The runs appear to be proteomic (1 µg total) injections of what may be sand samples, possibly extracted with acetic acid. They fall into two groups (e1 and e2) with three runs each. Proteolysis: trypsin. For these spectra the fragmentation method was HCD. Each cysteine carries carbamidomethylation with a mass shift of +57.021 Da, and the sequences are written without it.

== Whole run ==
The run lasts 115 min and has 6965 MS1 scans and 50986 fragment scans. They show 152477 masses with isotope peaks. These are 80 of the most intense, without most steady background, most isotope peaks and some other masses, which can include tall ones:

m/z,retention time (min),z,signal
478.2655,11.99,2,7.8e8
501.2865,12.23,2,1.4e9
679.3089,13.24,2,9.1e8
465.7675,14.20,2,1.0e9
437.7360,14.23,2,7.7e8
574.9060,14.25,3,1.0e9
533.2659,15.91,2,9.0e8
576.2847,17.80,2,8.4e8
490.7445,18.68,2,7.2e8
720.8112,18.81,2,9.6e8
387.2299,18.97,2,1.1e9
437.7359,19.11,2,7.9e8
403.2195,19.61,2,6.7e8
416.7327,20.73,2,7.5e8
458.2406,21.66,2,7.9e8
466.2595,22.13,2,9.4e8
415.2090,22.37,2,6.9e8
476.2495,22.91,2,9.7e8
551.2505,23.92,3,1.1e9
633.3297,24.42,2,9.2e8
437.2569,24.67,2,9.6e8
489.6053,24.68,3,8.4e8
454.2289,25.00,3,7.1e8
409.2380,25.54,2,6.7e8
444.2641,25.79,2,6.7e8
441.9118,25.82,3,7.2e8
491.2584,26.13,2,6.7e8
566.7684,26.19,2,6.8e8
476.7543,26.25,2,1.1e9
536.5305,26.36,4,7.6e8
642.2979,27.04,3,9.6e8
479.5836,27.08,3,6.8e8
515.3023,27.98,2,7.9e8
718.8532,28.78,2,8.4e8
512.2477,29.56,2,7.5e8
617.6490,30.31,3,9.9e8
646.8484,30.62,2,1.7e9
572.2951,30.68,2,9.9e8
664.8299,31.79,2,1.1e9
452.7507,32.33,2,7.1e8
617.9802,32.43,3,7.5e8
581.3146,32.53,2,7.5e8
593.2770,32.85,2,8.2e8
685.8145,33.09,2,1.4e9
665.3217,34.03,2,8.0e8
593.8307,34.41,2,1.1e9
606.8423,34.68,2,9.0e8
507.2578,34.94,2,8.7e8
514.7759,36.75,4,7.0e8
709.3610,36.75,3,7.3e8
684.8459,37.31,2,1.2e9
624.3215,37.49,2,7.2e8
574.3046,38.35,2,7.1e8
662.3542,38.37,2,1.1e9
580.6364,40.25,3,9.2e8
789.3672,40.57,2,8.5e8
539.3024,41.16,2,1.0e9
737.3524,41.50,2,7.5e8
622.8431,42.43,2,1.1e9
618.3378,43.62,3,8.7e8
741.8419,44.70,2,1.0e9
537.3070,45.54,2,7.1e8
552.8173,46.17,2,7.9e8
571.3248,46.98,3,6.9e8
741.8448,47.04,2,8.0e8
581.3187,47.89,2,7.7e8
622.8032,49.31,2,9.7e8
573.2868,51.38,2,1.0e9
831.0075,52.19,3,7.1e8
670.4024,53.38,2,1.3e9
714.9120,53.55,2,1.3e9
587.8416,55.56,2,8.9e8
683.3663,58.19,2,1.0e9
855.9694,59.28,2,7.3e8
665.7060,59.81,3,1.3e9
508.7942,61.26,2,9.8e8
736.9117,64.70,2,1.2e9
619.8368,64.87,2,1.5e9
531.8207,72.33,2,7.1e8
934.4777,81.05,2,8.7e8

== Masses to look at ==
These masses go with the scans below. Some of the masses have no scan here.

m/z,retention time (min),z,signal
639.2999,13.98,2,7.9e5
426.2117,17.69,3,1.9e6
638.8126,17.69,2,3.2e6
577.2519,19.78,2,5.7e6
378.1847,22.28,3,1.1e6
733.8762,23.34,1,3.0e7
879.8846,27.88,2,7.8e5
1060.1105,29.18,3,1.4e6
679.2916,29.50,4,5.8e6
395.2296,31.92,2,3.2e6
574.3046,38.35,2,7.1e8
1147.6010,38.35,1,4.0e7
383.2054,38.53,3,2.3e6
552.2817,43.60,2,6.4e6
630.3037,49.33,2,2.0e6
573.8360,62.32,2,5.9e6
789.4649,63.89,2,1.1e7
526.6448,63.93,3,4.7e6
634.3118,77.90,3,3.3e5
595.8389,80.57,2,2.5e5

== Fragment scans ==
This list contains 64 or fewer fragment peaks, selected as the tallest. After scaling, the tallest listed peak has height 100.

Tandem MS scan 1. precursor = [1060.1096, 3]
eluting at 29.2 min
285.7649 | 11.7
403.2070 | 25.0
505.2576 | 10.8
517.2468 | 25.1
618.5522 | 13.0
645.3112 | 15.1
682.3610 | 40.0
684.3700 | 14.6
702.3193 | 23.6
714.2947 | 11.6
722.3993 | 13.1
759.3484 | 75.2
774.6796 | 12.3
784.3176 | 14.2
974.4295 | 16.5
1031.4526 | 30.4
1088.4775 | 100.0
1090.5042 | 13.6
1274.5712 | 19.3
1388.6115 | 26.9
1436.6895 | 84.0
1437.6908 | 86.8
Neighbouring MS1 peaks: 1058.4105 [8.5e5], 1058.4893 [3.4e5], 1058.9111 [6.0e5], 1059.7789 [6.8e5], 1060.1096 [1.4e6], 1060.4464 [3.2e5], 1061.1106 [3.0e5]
Interpreted peaks:
ion	m/z
y(5)	403.2070
y(6) +N	517.2468
y(7) +Q	645.3112
y(8) +G	702.3193
y(9) +G	759.3484
y(11) +SQ	974.4295
y(12) +G	1031.4526
y(13) +G	1088.4775
y(14) +W	1274.5712
y(16) +GG	1388.6115
Sequences that fit: {"SDSGSGQGGWGGQQGGNSNAGGWGGSQGGQNGGGGR at M+1": "fair", "SDSGSGQGGWGGQQGGN[Deamidated]SNAGGWGGSQGGQNGGGGR": "speculative", "SDSGSGQGGWGGQQGGNSN[Deamidated]AGGWGGSQGGQNGGGGR": "speculative"}
The extra dalton could be deamidation or an isotope peak.

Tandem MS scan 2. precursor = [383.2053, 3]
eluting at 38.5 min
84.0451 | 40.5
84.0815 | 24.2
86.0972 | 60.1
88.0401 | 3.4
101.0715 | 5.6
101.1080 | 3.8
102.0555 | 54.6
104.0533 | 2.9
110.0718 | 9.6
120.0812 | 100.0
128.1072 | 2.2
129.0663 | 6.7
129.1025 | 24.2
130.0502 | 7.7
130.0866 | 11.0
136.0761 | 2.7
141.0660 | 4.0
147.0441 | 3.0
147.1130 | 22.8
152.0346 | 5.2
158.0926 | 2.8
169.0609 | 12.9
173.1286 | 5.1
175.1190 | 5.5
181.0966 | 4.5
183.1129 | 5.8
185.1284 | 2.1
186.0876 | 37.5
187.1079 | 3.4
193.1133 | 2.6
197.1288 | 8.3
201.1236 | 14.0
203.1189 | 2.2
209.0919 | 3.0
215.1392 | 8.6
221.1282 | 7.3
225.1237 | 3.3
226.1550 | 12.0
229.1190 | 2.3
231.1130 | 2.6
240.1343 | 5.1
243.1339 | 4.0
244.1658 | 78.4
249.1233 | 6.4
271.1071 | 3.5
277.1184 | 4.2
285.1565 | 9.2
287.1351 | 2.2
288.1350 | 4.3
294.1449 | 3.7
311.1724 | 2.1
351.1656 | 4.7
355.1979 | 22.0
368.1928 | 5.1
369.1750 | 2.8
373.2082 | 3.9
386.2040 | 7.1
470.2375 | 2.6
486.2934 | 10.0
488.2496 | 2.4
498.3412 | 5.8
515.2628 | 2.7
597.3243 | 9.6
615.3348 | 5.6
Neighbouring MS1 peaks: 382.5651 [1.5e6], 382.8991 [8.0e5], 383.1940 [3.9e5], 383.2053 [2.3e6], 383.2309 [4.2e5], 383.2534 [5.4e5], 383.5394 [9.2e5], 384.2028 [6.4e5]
Interpreted peaks:
ion	m/z
y(1) +K	147.1130
y(2) +P	244.1658
y(3) +E	373.2082
y(3) 2+	187.1079
y(4) +L	486.2934
y(5) +E	615.3348
b(2) +GQ	186.0876
b(3) +V	285.1565
b(4) +T	386.2040
y(1)-H2O	129.1025
y(1)-NH3	130.0866
y(2)-H2O	226.1550
y(3)-H2O	355.1979
y(5)-H2O	597.3243
b(2)-NH3	169.0609
b(4)-H2O	368.1928
b(4)-NH3	369.1750
b(5)-H2O	515.2628
a(2)	158.0926
internal VT-CO	173.1286
internal VT-H2O	183.1129
internal VT	201.1236
internal EL-CO	215.1392
internal TF-CO	221.1282
internal EL-H2O	225.1237
internal TF-H2O	231.1130
internal EL	243.1339
internal TF	249.1233
internal FE	277.1184
Imm-E-H2O	84.0451
Imm-K-NH3	84.0815
Imm-L/I	86.0972
Imm-Q	101.0715
Imm-K	101.1080
Imm-E	102.0555
Imm-F	120.0812
Sequences that fit: {"GQVTFELEPK": "firm"}

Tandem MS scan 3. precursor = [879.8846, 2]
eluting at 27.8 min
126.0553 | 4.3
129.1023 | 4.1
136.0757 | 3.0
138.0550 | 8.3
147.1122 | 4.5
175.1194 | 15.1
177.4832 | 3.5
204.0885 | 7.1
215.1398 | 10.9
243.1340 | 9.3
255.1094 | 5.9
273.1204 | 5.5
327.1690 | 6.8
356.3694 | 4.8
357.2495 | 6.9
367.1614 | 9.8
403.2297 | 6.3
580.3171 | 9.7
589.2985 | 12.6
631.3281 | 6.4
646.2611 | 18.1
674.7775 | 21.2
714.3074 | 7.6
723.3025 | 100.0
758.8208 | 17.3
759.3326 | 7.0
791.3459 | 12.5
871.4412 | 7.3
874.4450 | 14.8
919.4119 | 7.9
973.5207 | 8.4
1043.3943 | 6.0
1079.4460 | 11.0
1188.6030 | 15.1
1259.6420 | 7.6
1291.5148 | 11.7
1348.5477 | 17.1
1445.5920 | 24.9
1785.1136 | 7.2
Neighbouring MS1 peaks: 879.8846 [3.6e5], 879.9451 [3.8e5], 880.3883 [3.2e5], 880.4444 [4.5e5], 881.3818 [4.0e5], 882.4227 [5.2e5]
Interpreted peaks:
ion	m/z
y(1) +R	175.1194
y(3) +ID	403.2297
y(5) +AD	589.2985
y(7) +SD	791.3459
y(8) +Q	919.4119
y(9) +C	1079.4460
y(11) +PD	1291.5148
y(11) 2+	646.2611
y(12) +G	1348.5477
y(12) 2+	674.7775
y(13) +P	1445.5920
y(13) 2+	723.3025
y(14) 2+ +A	758.8208
b(2) +EL	243.1340
y(2)-NH3	273.1204
y(13)-H2O 2+	714.3074
a(2)	215.1398
internal PGPD	367.1614
Sequences that fit: {"ELAPGPDCQSDADIDR": "firm"}

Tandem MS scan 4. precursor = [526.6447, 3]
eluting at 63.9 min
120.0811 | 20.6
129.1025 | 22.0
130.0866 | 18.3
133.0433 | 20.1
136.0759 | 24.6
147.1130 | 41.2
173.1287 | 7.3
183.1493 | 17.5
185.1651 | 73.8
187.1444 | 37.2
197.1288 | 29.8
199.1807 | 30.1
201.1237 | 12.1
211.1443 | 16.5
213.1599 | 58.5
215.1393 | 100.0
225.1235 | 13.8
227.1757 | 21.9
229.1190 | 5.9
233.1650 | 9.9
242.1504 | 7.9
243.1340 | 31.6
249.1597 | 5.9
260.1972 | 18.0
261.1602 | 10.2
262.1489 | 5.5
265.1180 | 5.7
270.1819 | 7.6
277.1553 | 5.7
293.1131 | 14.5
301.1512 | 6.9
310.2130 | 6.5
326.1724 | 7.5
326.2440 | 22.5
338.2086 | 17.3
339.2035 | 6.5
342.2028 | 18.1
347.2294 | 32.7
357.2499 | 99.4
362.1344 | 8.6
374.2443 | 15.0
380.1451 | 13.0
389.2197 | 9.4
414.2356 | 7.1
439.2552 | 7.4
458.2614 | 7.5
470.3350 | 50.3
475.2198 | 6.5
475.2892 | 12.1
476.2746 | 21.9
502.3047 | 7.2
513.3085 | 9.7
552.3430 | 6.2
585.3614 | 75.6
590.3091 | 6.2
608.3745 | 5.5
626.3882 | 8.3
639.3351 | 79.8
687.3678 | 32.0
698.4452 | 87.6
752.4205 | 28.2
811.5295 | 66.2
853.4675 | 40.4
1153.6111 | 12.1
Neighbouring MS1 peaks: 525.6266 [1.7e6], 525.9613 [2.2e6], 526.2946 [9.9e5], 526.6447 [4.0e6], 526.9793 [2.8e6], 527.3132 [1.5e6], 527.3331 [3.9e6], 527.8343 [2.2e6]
Interpreted peaks:
ion	m/z
y(1) +K	147.1130
y(2) +L	260.1972
y(3) +S	347.2294
y(4) +E	476.2746
y(5) +Y	639.3351
y(6) +L	752.4205
y(7) +T	853.4675
y(11)	1153.6111
b(2) +IV	213.1599
b(3) +L	326.2440
b(7)	626.3882
y(1)-H2O	129.1025
y(1)-NH3	130.0866
y(4)-H2O	458.2614
b(7)-H2O	608.3745
a(2)	185.1651
internal LVG	270.1819
internal VGSG	301.1512
internal YES-H2O	362.1344
internal YES	380.1451
Imm-Y	136.0759
Sequences that fit: {"IVLVGSGVTLYESLK": "firm"}
Likely interfering peptide: ELLLDLPIK, charge 2, m/z 527.33; its peaks: b(2) 243.1340, y(3) 357.2499, y(4) 470.3350, y(5) 585.3614, y(6) 698.4452, y(7) 811.5295

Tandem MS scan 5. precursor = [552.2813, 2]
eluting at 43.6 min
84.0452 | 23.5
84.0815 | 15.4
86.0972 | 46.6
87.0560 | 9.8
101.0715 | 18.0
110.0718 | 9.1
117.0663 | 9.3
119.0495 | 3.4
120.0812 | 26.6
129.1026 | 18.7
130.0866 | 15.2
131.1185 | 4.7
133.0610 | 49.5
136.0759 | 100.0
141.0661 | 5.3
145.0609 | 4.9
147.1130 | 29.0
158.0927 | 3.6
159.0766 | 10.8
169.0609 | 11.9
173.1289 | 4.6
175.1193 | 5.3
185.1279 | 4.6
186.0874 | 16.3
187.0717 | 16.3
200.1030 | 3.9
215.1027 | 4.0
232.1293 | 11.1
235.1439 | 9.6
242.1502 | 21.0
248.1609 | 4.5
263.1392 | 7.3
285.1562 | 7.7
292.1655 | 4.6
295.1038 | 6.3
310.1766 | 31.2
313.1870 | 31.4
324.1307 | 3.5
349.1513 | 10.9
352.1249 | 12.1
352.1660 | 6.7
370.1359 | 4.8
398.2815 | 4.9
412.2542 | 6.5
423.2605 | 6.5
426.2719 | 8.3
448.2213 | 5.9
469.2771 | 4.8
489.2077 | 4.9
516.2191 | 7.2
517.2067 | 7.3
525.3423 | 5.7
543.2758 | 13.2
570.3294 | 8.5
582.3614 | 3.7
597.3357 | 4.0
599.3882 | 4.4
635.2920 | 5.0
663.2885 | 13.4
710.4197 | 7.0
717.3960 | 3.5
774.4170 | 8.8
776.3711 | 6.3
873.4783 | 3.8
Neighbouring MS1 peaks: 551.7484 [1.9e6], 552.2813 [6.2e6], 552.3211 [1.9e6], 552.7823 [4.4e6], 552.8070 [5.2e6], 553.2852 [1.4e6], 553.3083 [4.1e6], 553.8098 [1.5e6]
Interpreted peaks:
ion	m/z
y(1) +K	147.1130
y(2) +Y	310.1766
y(3) +I	423.2605
y(4) +F	570.3294
y(5) +F	717.3960
y(6) +G	774.4170
b(2) +QG	186.0874
y(1)-H2O	129.1026
y(1)-NH3	130.0866
y(2)-H2O	292.1655
b(2)-NH3	169.0609
b(5)-NH3	370.1359
b(6)-H2O	516.2191
b(6)-NH3	517.2067
b(7)-H2O	663.2885
b(8)-H2O	776.3711
a(1)	101.0715
a(2)	158.0927
parent-H2O 2+	543.2758
internal GS-CO	117.0663
internal GS	145.0609
internal GSGF	349.1513
internal GFF	352.1660
Imm-Q-NH3	84.0452
Imm-K-NH3	84.0815
Imm-L/I	86.0972
Imm-F	120.0812
Imm-Y	136.0759
Sequences that fit: {"QGGSGFFIYK": "firm"}
Likely interfering peptide: IQAIVGQYVN, charge 2, m/z 552.81; its peaks: y(1) 133.0610, y(2) 232.1293, b(2) 242.1502, b(3) 313.1870, b(4) 426.2719, b(5) 525.3423, b(6) 582.3614, b(7) 710.4197, b(8) 873.4783

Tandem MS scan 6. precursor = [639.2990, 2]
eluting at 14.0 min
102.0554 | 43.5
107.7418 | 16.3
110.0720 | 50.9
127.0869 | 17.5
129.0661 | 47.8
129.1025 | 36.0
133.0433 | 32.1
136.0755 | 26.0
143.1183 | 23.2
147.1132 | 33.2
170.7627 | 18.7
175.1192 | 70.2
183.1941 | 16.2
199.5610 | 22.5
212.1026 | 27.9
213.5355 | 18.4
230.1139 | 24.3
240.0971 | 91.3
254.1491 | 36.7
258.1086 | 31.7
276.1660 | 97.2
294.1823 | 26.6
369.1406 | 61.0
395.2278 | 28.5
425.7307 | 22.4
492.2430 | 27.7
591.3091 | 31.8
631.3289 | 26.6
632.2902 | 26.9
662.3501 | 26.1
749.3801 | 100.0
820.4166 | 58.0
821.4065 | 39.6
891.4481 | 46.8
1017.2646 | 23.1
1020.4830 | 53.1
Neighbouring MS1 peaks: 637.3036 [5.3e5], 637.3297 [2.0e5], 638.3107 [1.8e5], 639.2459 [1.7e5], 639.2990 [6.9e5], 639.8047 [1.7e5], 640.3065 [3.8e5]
Interpreted peaks:
ion	m/z
y(1) +R	175.1192
y(2) +T	276.1660
y(4) +TD	492.2430
y(5) +V	591.3091
y(6) +A	662.3501
y(7) +S	749.3801
y(8) +A	820.4166
y(9) +A	891.4481
y(10) +E	1020.4830
b(2) +EQ	258.1086
b(2)-H2O	240.0971
b(3)-H2O	369.1406
a(1)	102.0554
a(2)	230.1139
Sequences that fit: {"EQEAASAVTDTR": "good"}

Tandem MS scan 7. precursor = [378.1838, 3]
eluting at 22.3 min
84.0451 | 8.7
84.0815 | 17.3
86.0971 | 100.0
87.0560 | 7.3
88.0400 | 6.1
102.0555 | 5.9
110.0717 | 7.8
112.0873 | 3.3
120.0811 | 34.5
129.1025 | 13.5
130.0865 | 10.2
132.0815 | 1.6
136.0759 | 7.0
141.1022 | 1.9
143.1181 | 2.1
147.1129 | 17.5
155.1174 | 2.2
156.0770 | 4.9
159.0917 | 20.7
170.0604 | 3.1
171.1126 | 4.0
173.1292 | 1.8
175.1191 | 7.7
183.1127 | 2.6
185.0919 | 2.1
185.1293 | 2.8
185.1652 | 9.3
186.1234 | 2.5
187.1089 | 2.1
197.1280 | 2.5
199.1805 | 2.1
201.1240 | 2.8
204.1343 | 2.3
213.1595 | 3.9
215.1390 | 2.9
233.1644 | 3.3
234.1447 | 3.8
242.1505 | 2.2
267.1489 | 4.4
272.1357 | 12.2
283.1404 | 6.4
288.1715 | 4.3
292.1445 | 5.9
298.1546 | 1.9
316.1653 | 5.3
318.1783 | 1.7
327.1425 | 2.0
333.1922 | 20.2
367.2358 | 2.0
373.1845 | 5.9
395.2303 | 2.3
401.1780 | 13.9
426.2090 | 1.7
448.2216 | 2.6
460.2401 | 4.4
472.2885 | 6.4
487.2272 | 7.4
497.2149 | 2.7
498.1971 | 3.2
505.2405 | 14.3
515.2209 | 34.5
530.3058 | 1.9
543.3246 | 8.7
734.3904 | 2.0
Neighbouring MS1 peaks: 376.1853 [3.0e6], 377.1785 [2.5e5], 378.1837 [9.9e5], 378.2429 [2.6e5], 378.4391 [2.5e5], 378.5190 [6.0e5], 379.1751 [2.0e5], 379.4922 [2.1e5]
Interpreted peaks:
ion	m/z
y(1) +K	147.1129
y(2) +W	333.1922
y(3) +D	448.2216
y(4) +G	505.2405
b(2) +RD	272.1357
b(3) +E	401.1780
b(4) +N	515.2209
y(1)-H2O	129.1025
y(1)-NH3	130.0865
y(2)-NH3	316.1653
y(4)-H2O	487.2272
b(4)-H2O	497.2149
b(4)-NH3	498.1971
a(3)	373.1845
internal IG-CO	143.1181
internal IG	171.1126
Imm-E-H2O	84.0451
Imm-K-NH3	84.0815
Imm-L/I	86.0971
Imm-N	87.0560
Imm-D	88.0400
Imm-E	102.0555
Imm-R-NH3	112.0873
Imm-W	159.0917
Sequences that fit: {"RDENIGDWK": "firm"}

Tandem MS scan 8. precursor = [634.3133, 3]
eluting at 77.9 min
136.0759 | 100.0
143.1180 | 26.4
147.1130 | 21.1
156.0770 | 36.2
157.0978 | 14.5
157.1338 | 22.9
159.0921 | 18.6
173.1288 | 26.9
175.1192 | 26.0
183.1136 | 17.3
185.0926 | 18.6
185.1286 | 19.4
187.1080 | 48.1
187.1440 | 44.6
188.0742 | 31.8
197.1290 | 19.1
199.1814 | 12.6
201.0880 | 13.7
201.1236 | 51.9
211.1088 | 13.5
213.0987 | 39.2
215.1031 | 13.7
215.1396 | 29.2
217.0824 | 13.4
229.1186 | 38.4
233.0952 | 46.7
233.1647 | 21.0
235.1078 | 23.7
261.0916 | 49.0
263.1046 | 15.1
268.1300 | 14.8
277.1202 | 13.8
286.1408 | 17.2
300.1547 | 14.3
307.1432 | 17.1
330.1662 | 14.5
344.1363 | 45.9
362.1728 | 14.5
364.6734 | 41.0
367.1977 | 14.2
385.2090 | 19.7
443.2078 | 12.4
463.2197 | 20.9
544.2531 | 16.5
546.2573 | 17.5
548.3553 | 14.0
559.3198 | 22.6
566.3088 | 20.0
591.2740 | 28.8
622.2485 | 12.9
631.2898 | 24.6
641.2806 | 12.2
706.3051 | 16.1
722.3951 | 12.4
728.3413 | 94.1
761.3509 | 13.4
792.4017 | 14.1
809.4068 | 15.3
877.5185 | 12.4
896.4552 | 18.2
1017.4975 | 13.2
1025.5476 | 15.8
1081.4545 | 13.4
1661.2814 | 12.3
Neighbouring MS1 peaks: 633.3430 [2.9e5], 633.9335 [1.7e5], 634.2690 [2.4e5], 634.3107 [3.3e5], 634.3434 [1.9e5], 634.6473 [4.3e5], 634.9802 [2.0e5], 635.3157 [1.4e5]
Interpreted peaks:
ion	m/z
y(1) +H	156.0770
y(2) +G	213.0987
y(3) +M	344.1363
y(4) +V	443.2078
y(5) +T	544.2531
y(6) +S	631.2898
y(7) +P	728.3413
y(7) 2+	364.6734
b(2) +IT	215.1396
b(3) +D	330.1662
y(6)-H2O 2+	307.1432
b(2)-H2O	197.1290
a(2)	187.1440
internal PST-H2O	268.1300
internal PST	286.1408
internal DFV	362.1728
internal SLPS	385.2090
internal TDFV	463.2197
Imm-Y	136.0759
Sequences that fit: {"ITDFVSFYSLPSTVMGH": "firm"}

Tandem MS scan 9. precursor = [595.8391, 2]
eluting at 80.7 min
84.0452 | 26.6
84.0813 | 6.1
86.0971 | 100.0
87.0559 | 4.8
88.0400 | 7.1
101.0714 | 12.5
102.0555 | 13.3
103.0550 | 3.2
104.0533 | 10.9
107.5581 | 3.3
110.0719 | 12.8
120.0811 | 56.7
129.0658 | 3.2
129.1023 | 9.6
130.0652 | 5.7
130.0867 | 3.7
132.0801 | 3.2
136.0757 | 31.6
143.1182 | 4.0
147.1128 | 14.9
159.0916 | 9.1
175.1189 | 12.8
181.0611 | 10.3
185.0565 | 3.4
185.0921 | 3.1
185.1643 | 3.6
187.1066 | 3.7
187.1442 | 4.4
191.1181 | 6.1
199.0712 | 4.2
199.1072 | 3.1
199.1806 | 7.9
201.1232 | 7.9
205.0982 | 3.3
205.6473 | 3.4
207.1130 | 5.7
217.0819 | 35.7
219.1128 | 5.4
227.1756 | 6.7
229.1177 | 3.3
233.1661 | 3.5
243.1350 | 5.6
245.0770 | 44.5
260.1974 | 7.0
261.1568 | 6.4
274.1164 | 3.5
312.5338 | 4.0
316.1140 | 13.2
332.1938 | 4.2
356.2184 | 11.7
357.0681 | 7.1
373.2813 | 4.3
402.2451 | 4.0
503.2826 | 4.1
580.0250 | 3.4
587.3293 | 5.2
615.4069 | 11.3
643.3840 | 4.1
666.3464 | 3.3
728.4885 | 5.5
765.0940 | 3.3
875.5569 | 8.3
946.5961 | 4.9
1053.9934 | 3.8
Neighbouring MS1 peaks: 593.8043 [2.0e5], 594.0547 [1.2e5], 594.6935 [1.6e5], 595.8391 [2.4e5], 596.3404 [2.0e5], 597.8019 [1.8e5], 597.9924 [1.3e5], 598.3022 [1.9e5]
Interpreted peaks:
ion	m/z
y(1) +K	147.1128
y(2) +L	260.1974
y(3) +L	373.2813
y(5) +IE	615.4069
y(6) +I	728.4885
y(7) +F	875.5569
y(8) +A	946.5961
b(2) +DE	245.0770
b(3) +A	316.1140
y(1)-H2O	129.1023
y(1)-NH3	130.0867
a(1)	88.0400
a(2)	217.0819
parent-NH3 2+	587.3293
internal AF-CO	191.1181
internal II-CO	199.1806
internal AF	219.1128
internal II	227.1756
internal IE	243.1350
internal AFI	332.1938
internal IIE	356.2184
internal FIIE	503.2826
Imm-E-H2O	84.0452
Imm-K-NH3	84.0813
Imm-L/I	86.0971
Imm-E	102.0555
Imm-F	120.0811
Sequences that fit: {"DEAFIIELLK": "firm"}

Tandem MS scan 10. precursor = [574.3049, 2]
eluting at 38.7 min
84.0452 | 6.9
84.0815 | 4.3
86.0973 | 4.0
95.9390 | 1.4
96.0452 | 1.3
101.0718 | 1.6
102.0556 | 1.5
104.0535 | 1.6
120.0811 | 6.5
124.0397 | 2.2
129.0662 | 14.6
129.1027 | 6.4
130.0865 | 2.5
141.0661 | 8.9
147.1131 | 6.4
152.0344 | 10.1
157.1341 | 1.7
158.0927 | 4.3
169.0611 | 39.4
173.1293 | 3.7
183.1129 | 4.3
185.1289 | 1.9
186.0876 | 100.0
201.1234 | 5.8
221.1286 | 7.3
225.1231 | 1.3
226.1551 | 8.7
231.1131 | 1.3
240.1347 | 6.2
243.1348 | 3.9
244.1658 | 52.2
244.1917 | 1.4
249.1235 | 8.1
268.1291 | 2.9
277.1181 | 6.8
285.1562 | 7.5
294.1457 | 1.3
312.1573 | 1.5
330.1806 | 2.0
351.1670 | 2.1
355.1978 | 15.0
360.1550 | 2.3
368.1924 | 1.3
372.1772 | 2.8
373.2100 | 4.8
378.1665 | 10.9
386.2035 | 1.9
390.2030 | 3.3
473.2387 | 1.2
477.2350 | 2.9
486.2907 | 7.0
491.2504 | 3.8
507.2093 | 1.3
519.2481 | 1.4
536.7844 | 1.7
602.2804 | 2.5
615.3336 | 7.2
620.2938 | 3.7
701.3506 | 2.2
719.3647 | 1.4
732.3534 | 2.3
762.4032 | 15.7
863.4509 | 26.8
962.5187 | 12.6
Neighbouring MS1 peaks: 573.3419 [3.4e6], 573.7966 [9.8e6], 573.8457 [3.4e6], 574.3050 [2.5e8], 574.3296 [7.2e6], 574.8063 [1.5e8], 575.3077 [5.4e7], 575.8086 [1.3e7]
Same neutral mass as scan 2, at another charge and at about the same time. Shared peaks include that scan's b(2), b(3), b(4), y(1), y(2), y(3), y(4) and y(5).
Interpreted peaks:
ion	m/z
y(1) +K	147.1131
y(2) +P	244.1658
y(3) +E	373.2100
y(4) +L	486.2907
y(5) +E	615.3336
y(6) +F	762.4032
y(7) +T	863.4509
y(8) +V	962.5187
b(2) +GQ	186.0876
b(3) +V	285.1562
b(4) +T	386.2035
y(1)-H2O	129.1027
y(1)-NH3	130.0865
y(2)-H2O	226.1551
y(3)-H2O	355.1978
y(9)-H2O 2+	536.7844
b(2)-NH3	169.0611
b(3)-NH3	268.1291
b(4)-H2O	368.1924
a(2)	158.0927
internal VT-CO	173.1293
internal VT-H2O	183.1129
internal VT	201.1234
internal TF-CO	221.1286
internal EL-H2O	225.1231
internal TF-H2O	231.1131
internal EL	243.1348
internal TF	249.1235
internal FE	277.1181
internal TFE-H2O	360.1550
internal ELE	372.1772
internal TFE	378.1665
internal FEL	390.2030
internal VTFE	477.2350
internal TFEL	491.2504
internal FELE	519.2481
Imm-E-H2O	84.0452
Imm-K-NH3	84.0815
Imm-L/I	86.0973
Imm-Q	101.0718
Imm-E	102.0556
Imm-F	120.0811
Sequences that fit: {"GQVTFELEPK": "firm"}

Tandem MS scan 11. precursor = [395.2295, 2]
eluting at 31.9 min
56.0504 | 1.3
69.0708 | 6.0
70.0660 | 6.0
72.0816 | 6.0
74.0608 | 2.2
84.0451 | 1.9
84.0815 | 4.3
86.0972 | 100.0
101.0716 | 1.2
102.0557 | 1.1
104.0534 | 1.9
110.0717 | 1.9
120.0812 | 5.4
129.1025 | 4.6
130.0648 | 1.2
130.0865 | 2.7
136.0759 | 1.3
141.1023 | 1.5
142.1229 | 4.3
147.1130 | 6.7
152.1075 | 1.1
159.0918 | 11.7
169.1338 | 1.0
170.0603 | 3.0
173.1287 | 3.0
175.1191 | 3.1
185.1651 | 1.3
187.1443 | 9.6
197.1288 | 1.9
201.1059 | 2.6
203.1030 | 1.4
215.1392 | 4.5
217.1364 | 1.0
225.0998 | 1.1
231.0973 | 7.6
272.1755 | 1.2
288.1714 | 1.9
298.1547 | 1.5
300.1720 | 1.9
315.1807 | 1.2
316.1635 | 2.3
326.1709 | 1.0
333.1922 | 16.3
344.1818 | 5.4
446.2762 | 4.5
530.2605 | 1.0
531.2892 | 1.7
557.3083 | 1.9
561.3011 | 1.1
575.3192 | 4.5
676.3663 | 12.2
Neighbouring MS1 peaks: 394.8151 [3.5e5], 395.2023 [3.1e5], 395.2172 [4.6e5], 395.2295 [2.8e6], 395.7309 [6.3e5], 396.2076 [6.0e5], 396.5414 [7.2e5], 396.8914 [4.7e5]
Interpreted peaks:
ion	m/z
y(1) +R	175.1191
y(4) +ALS	446.2762
y(5) +E	575.3192
y(6) +T	676.3663
b(2) +IT	215.1392
b(3) +E	344.1818
y(5)-H2O	557.3083
b(2)-H2O	197.1288
b(3)-H2O	326.1709
a(2)	187.1443
internal TE-CO	203.1030
internal TE	231.0973
Imm-T	74.0608
Imm-E-H2O	84.0451
Imm-L/I	86.0972
Imm-E	102.0557
Sequences that fit: {"ITEALSR": "tentative", "ITETVAR": "speculative"}
More than one peptide fits the precursor and some of the fragments.

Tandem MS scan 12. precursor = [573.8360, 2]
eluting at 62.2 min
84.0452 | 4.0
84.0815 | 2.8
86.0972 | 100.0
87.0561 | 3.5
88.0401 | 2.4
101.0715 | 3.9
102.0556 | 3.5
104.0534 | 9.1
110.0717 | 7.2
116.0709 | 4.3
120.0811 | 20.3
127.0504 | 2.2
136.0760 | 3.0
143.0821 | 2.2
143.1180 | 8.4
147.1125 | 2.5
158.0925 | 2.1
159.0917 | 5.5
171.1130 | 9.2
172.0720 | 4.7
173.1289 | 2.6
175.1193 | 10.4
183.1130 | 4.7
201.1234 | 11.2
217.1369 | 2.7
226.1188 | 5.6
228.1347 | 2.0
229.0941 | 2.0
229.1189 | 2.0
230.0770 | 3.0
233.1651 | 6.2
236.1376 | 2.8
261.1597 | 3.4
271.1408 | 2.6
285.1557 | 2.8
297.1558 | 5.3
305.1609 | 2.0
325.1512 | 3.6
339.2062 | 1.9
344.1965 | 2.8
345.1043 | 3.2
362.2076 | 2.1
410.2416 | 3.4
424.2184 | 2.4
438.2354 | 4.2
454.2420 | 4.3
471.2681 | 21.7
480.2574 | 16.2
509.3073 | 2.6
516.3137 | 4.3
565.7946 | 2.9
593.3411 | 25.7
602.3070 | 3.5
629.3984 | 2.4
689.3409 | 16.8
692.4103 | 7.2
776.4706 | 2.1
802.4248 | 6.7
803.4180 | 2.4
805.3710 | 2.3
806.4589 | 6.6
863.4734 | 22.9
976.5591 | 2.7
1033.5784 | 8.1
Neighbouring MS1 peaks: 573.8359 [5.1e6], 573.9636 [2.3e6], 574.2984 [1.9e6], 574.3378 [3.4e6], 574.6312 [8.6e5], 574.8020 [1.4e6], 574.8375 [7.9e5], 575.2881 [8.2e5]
Interpreted peaks:
ion	m/z
y(1) +R	175.1193
y(4) +GTF	480.2574
y(5) +L	593.3411
y(6) +V	692.4103
y(7) +N	806.4589
y(8) +G	863.4734
y(9) +L	976.5591
y(10) +G	1033.5784
b(2) +LG	171.1130
y(1)-NH3	158.0925
y(2)-NH3	305.1609
b(5)-NH3	438.2354
a(2)	143.1180
internal GN	172.0720
internal GLG	228.1347
internal GNV	271.1408
internal LGN	285.1557
Imm-L/I	86.0972
Imm-N	87.0561
Imm-F	120.0811
Sequences that fit: {"LGLGNVLGTFR": "firm"}

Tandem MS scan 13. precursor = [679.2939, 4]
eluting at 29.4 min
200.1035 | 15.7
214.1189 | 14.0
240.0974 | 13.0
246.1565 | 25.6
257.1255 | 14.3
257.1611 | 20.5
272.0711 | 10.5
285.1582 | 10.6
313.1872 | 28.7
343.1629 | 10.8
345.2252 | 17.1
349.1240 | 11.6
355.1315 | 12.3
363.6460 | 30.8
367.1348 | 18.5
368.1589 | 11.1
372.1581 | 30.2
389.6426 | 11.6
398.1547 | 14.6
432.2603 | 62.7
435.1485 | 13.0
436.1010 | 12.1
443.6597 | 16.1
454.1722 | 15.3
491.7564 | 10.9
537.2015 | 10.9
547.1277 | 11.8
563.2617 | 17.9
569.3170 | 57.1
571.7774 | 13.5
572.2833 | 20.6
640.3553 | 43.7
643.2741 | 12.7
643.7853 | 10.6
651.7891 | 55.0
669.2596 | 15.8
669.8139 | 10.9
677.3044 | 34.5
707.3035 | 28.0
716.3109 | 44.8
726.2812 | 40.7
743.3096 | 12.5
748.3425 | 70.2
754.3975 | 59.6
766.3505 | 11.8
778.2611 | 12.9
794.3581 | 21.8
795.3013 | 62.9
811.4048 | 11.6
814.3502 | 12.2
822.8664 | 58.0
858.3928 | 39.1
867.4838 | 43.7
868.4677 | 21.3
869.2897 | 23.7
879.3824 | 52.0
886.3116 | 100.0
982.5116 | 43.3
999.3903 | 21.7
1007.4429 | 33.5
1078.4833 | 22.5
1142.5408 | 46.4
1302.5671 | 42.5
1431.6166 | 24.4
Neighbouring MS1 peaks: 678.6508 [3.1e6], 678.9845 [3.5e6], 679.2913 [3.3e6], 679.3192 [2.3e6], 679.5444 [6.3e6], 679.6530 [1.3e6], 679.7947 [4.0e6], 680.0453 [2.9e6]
Interpreted peaks:
ion	m/z
y(2) +AR	246.1565
y(3) +V	345.2252
y(4) +S	432.2603
y(5) +H	569.3170
y(5) 2+	285.1582
y(6) +A	640.3553
y(6) 3+	214.1189
y(7) +N	754.3975
y(8) +L	867.4838
y(9) +D	982.5116
y(9) 2+	491.7564
y(10) +C	1142.5408
y(10) 2+	571.7774
y(11) +C	1302.5671
y(11) 2+	651.7891
y(12) +E	1431.6166
y(12) 2+	716.3109
y(14) 2+ +GV	794.3581
y(15) 2+ +G	822.8664
y(16) 2+ +A	858.3928
b(3) +NDH	367.1348
b(4) +S	454.1722
b(6) +TN	669.2596
b(7) +G	726.2812
b(7) 2+	363.6460
b(8) +C	886.3116
b(8) 2+	443.6597
b(9) +I	999.3903
y(10)-NH3 2+	563.2617
y(11)-NH3 2+	643.2741
y(12)-H2O 2+	707.3035
y(15)-NH3 2+	814.3502
b(3)-H2O	349.1240
b(5)-H2O	537.2015
b(7)-NH3 2+	355.1315
b(8)-NH3	869.2897
b(8)-NH3 2+	435.1485
internal DLN	343.1629
Sequences that fit: {"NDHSTNGCIAGGVECCDLNAHSVAR": "firm"}

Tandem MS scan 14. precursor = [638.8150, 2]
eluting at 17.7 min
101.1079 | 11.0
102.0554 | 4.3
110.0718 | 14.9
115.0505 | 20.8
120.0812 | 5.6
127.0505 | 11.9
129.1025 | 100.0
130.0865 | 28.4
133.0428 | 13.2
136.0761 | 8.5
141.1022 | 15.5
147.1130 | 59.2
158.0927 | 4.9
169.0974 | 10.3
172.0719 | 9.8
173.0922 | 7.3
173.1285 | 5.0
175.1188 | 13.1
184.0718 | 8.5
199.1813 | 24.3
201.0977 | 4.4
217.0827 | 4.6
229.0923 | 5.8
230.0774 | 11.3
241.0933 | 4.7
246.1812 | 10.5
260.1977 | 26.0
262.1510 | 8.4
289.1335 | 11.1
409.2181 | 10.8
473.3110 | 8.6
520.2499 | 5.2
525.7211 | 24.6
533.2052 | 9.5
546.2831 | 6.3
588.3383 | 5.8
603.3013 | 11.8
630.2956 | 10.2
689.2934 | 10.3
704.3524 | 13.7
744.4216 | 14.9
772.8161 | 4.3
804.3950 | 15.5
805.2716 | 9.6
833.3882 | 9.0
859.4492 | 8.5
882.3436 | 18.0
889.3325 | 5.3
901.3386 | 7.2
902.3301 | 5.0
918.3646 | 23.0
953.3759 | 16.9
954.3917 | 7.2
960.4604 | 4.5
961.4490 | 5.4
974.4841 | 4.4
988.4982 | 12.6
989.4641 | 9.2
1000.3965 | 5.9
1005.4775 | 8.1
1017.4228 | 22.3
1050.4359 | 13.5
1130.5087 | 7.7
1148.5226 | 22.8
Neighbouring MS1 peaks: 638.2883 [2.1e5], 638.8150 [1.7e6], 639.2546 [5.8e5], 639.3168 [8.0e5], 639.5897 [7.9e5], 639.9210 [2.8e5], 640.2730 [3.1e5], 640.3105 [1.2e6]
Interpreted peaks:
ion	m/z
y(1) +K	147.1130
y(2) +I	260.1977
y(4) +NV	473.3110
y(5) +D	588.3383
y(7) +GV	744.4216
y(8) +D	859.4492
y(9) +E	988.4982
y(10) +C	1148.5226
b(2) +KC	289.1335
b(4) +ED	533.2052
b(6) +GV	689.2934
b(8) +DN	918.3646
b(9) +V	1017.4228
b(10) +I	1130.5087
y(1)-H2O	129.1025
y(1)-NH3	130.0865
b(8)-NH3	901.3386
b(9)-NH3	1000.3965
a(1)	101.1079
parent-NH3 2+	630.2956
Imm-E	102.0554
Imm-C(cam)	133.0428
Sequences that fit: {"KCEDGVDNVIK": "firm"}

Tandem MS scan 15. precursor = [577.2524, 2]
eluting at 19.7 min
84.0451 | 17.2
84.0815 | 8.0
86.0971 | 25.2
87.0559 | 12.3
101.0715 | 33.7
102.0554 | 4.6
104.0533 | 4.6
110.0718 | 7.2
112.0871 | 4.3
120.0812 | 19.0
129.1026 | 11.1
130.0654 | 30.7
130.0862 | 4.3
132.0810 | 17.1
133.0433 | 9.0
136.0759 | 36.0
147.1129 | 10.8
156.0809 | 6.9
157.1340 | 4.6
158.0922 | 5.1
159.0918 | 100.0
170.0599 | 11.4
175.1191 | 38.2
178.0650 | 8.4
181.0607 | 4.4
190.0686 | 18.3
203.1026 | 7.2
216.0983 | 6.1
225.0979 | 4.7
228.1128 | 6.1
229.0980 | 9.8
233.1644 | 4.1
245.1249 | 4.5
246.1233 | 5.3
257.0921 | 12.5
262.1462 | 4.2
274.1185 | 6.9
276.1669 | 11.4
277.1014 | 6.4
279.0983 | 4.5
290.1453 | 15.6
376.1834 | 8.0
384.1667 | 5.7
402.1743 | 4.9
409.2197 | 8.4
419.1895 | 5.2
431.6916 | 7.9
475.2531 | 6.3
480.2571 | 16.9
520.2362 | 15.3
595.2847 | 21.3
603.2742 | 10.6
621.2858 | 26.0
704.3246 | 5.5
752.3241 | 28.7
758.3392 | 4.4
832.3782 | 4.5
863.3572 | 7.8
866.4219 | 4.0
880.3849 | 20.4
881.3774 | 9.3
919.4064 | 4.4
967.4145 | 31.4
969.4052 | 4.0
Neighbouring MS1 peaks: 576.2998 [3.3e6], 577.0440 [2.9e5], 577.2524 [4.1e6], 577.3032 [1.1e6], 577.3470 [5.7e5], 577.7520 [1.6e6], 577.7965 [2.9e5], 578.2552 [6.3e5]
Interpreted peaks:
ion	m/z
y(1) +R	175.1191
y(2) +D	290.1453
y(3) +E	419.1895
y(4) +T	520.2362
y(5) +T	621.2858
y(6) +M	752.3241
y(7) +Q	880.3849
y(8) +S	967.4145
b(2) +WS	274.1185
b(3) +Q	402.1743
y(1)-NH3	158.0922
y(5)-H2O	603.2742
y(7)-NH3	863.3572
y(7)-H2O 2+	431.6916
b(3)-H2O	384.1667
a(2)	246.1233
internal TT	203.1026
internal SQ	216.0983
Imm-E-H2O	84.0451
Imm-Q	101.0715
Imm-E	102.0554
Imm-M	104.0533
Imm-R-NH3	112.0871
Imm-W	159.0918
Sequences that fit: {"WSQMTTEDR": "firm"}

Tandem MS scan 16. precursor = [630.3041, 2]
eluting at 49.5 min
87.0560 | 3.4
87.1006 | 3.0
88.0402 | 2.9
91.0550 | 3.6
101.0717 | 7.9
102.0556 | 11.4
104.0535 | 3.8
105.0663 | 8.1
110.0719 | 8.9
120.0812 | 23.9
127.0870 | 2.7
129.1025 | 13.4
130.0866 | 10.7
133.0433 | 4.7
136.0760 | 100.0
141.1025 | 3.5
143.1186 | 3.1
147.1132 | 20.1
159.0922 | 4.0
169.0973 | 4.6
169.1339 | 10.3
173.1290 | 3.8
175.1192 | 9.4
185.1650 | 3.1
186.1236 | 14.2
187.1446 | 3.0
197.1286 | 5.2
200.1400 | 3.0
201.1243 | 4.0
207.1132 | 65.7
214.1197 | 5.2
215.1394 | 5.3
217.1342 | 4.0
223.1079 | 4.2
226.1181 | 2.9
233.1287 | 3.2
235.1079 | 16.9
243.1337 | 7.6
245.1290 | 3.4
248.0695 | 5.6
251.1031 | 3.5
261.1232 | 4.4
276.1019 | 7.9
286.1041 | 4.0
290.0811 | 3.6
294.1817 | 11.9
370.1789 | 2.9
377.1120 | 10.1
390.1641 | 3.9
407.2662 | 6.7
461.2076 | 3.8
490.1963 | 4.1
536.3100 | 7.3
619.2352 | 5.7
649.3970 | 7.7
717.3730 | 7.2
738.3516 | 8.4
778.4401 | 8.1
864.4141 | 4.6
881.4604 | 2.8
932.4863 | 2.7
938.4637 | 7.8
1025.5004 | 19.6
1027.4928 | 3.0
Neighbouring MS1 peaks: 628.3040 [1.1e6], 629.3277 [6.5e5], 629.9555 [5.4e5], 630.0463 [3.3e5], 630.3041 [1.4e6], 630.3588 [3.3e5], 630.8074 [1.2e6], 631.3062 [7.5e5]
Interpreted peaks:
ion	m/z
y(1) +K	147.1132
y(2) +F	294.1817
y(3) +L	407.2662
y(4) +E	536.3100
y(5) +I	649.3970
y(6) +E	778.4401
y(7) +C	938.4637
y(8) +S	1025.5004
b(2) +AY	235.1079
y(1)-H2O	129.1025
y(1)-NH3	130.0866
a(2)	207.1132
internal EI-CO	215.1394
internal YS-CO	223.1079
internal EI	243.1337
internal SC	248.0695
internal YS	251.1031
internal CE	290.0811
internal SCE	377.1120
internal SCEI	490.1963
Imm-E	102.0556
Imm-F	120.0812
Imm-C(cam)	133.0433
Imm-Y	136.0760
Sequences that fit: {"AYSCEIELFK": "firm"}

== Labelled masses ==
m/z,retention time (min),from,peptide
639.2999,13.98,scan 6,EQEAASAVTDTR
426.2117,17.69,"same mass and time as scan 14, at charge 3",KCEDGVDNVIK
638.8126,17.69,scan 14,KCEDGVDNVIK
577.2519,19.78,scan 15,WSQMTTEDR
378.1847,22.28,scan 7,RDENIGDWK
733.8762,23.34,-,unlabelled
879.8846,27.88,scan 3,ELAPGPDCQSDADIDR
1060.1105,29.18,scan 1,SDSGSGQGGWGGQQGGNSNAGGWGGSQGGQNGGGGR at M+1 (uncertain)
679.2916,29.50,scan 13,NDHSTNGCIAGGVECCDLNAHSVAR
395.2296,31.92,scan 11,ITEALSR (only a guess)
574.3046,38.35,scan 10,GQVTFELEPK
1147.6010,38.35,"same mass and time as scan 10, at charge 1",GQVTFELEPK
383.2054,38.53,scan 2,GQVTFELEPK
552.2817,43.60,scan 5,QGGSGFFIYK
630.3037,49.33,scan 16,AYSCEIELFK
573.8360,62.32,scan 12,LGLGNVLGTFR
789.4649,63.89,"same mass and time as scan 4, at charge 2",IVLVGSGVTLYESLK
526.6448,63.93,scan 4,IVLVGSGVTLYESLK
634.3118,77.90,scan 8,ITDFVSFYSLPSTVMGH
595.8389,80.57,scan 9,DEAFIIELLK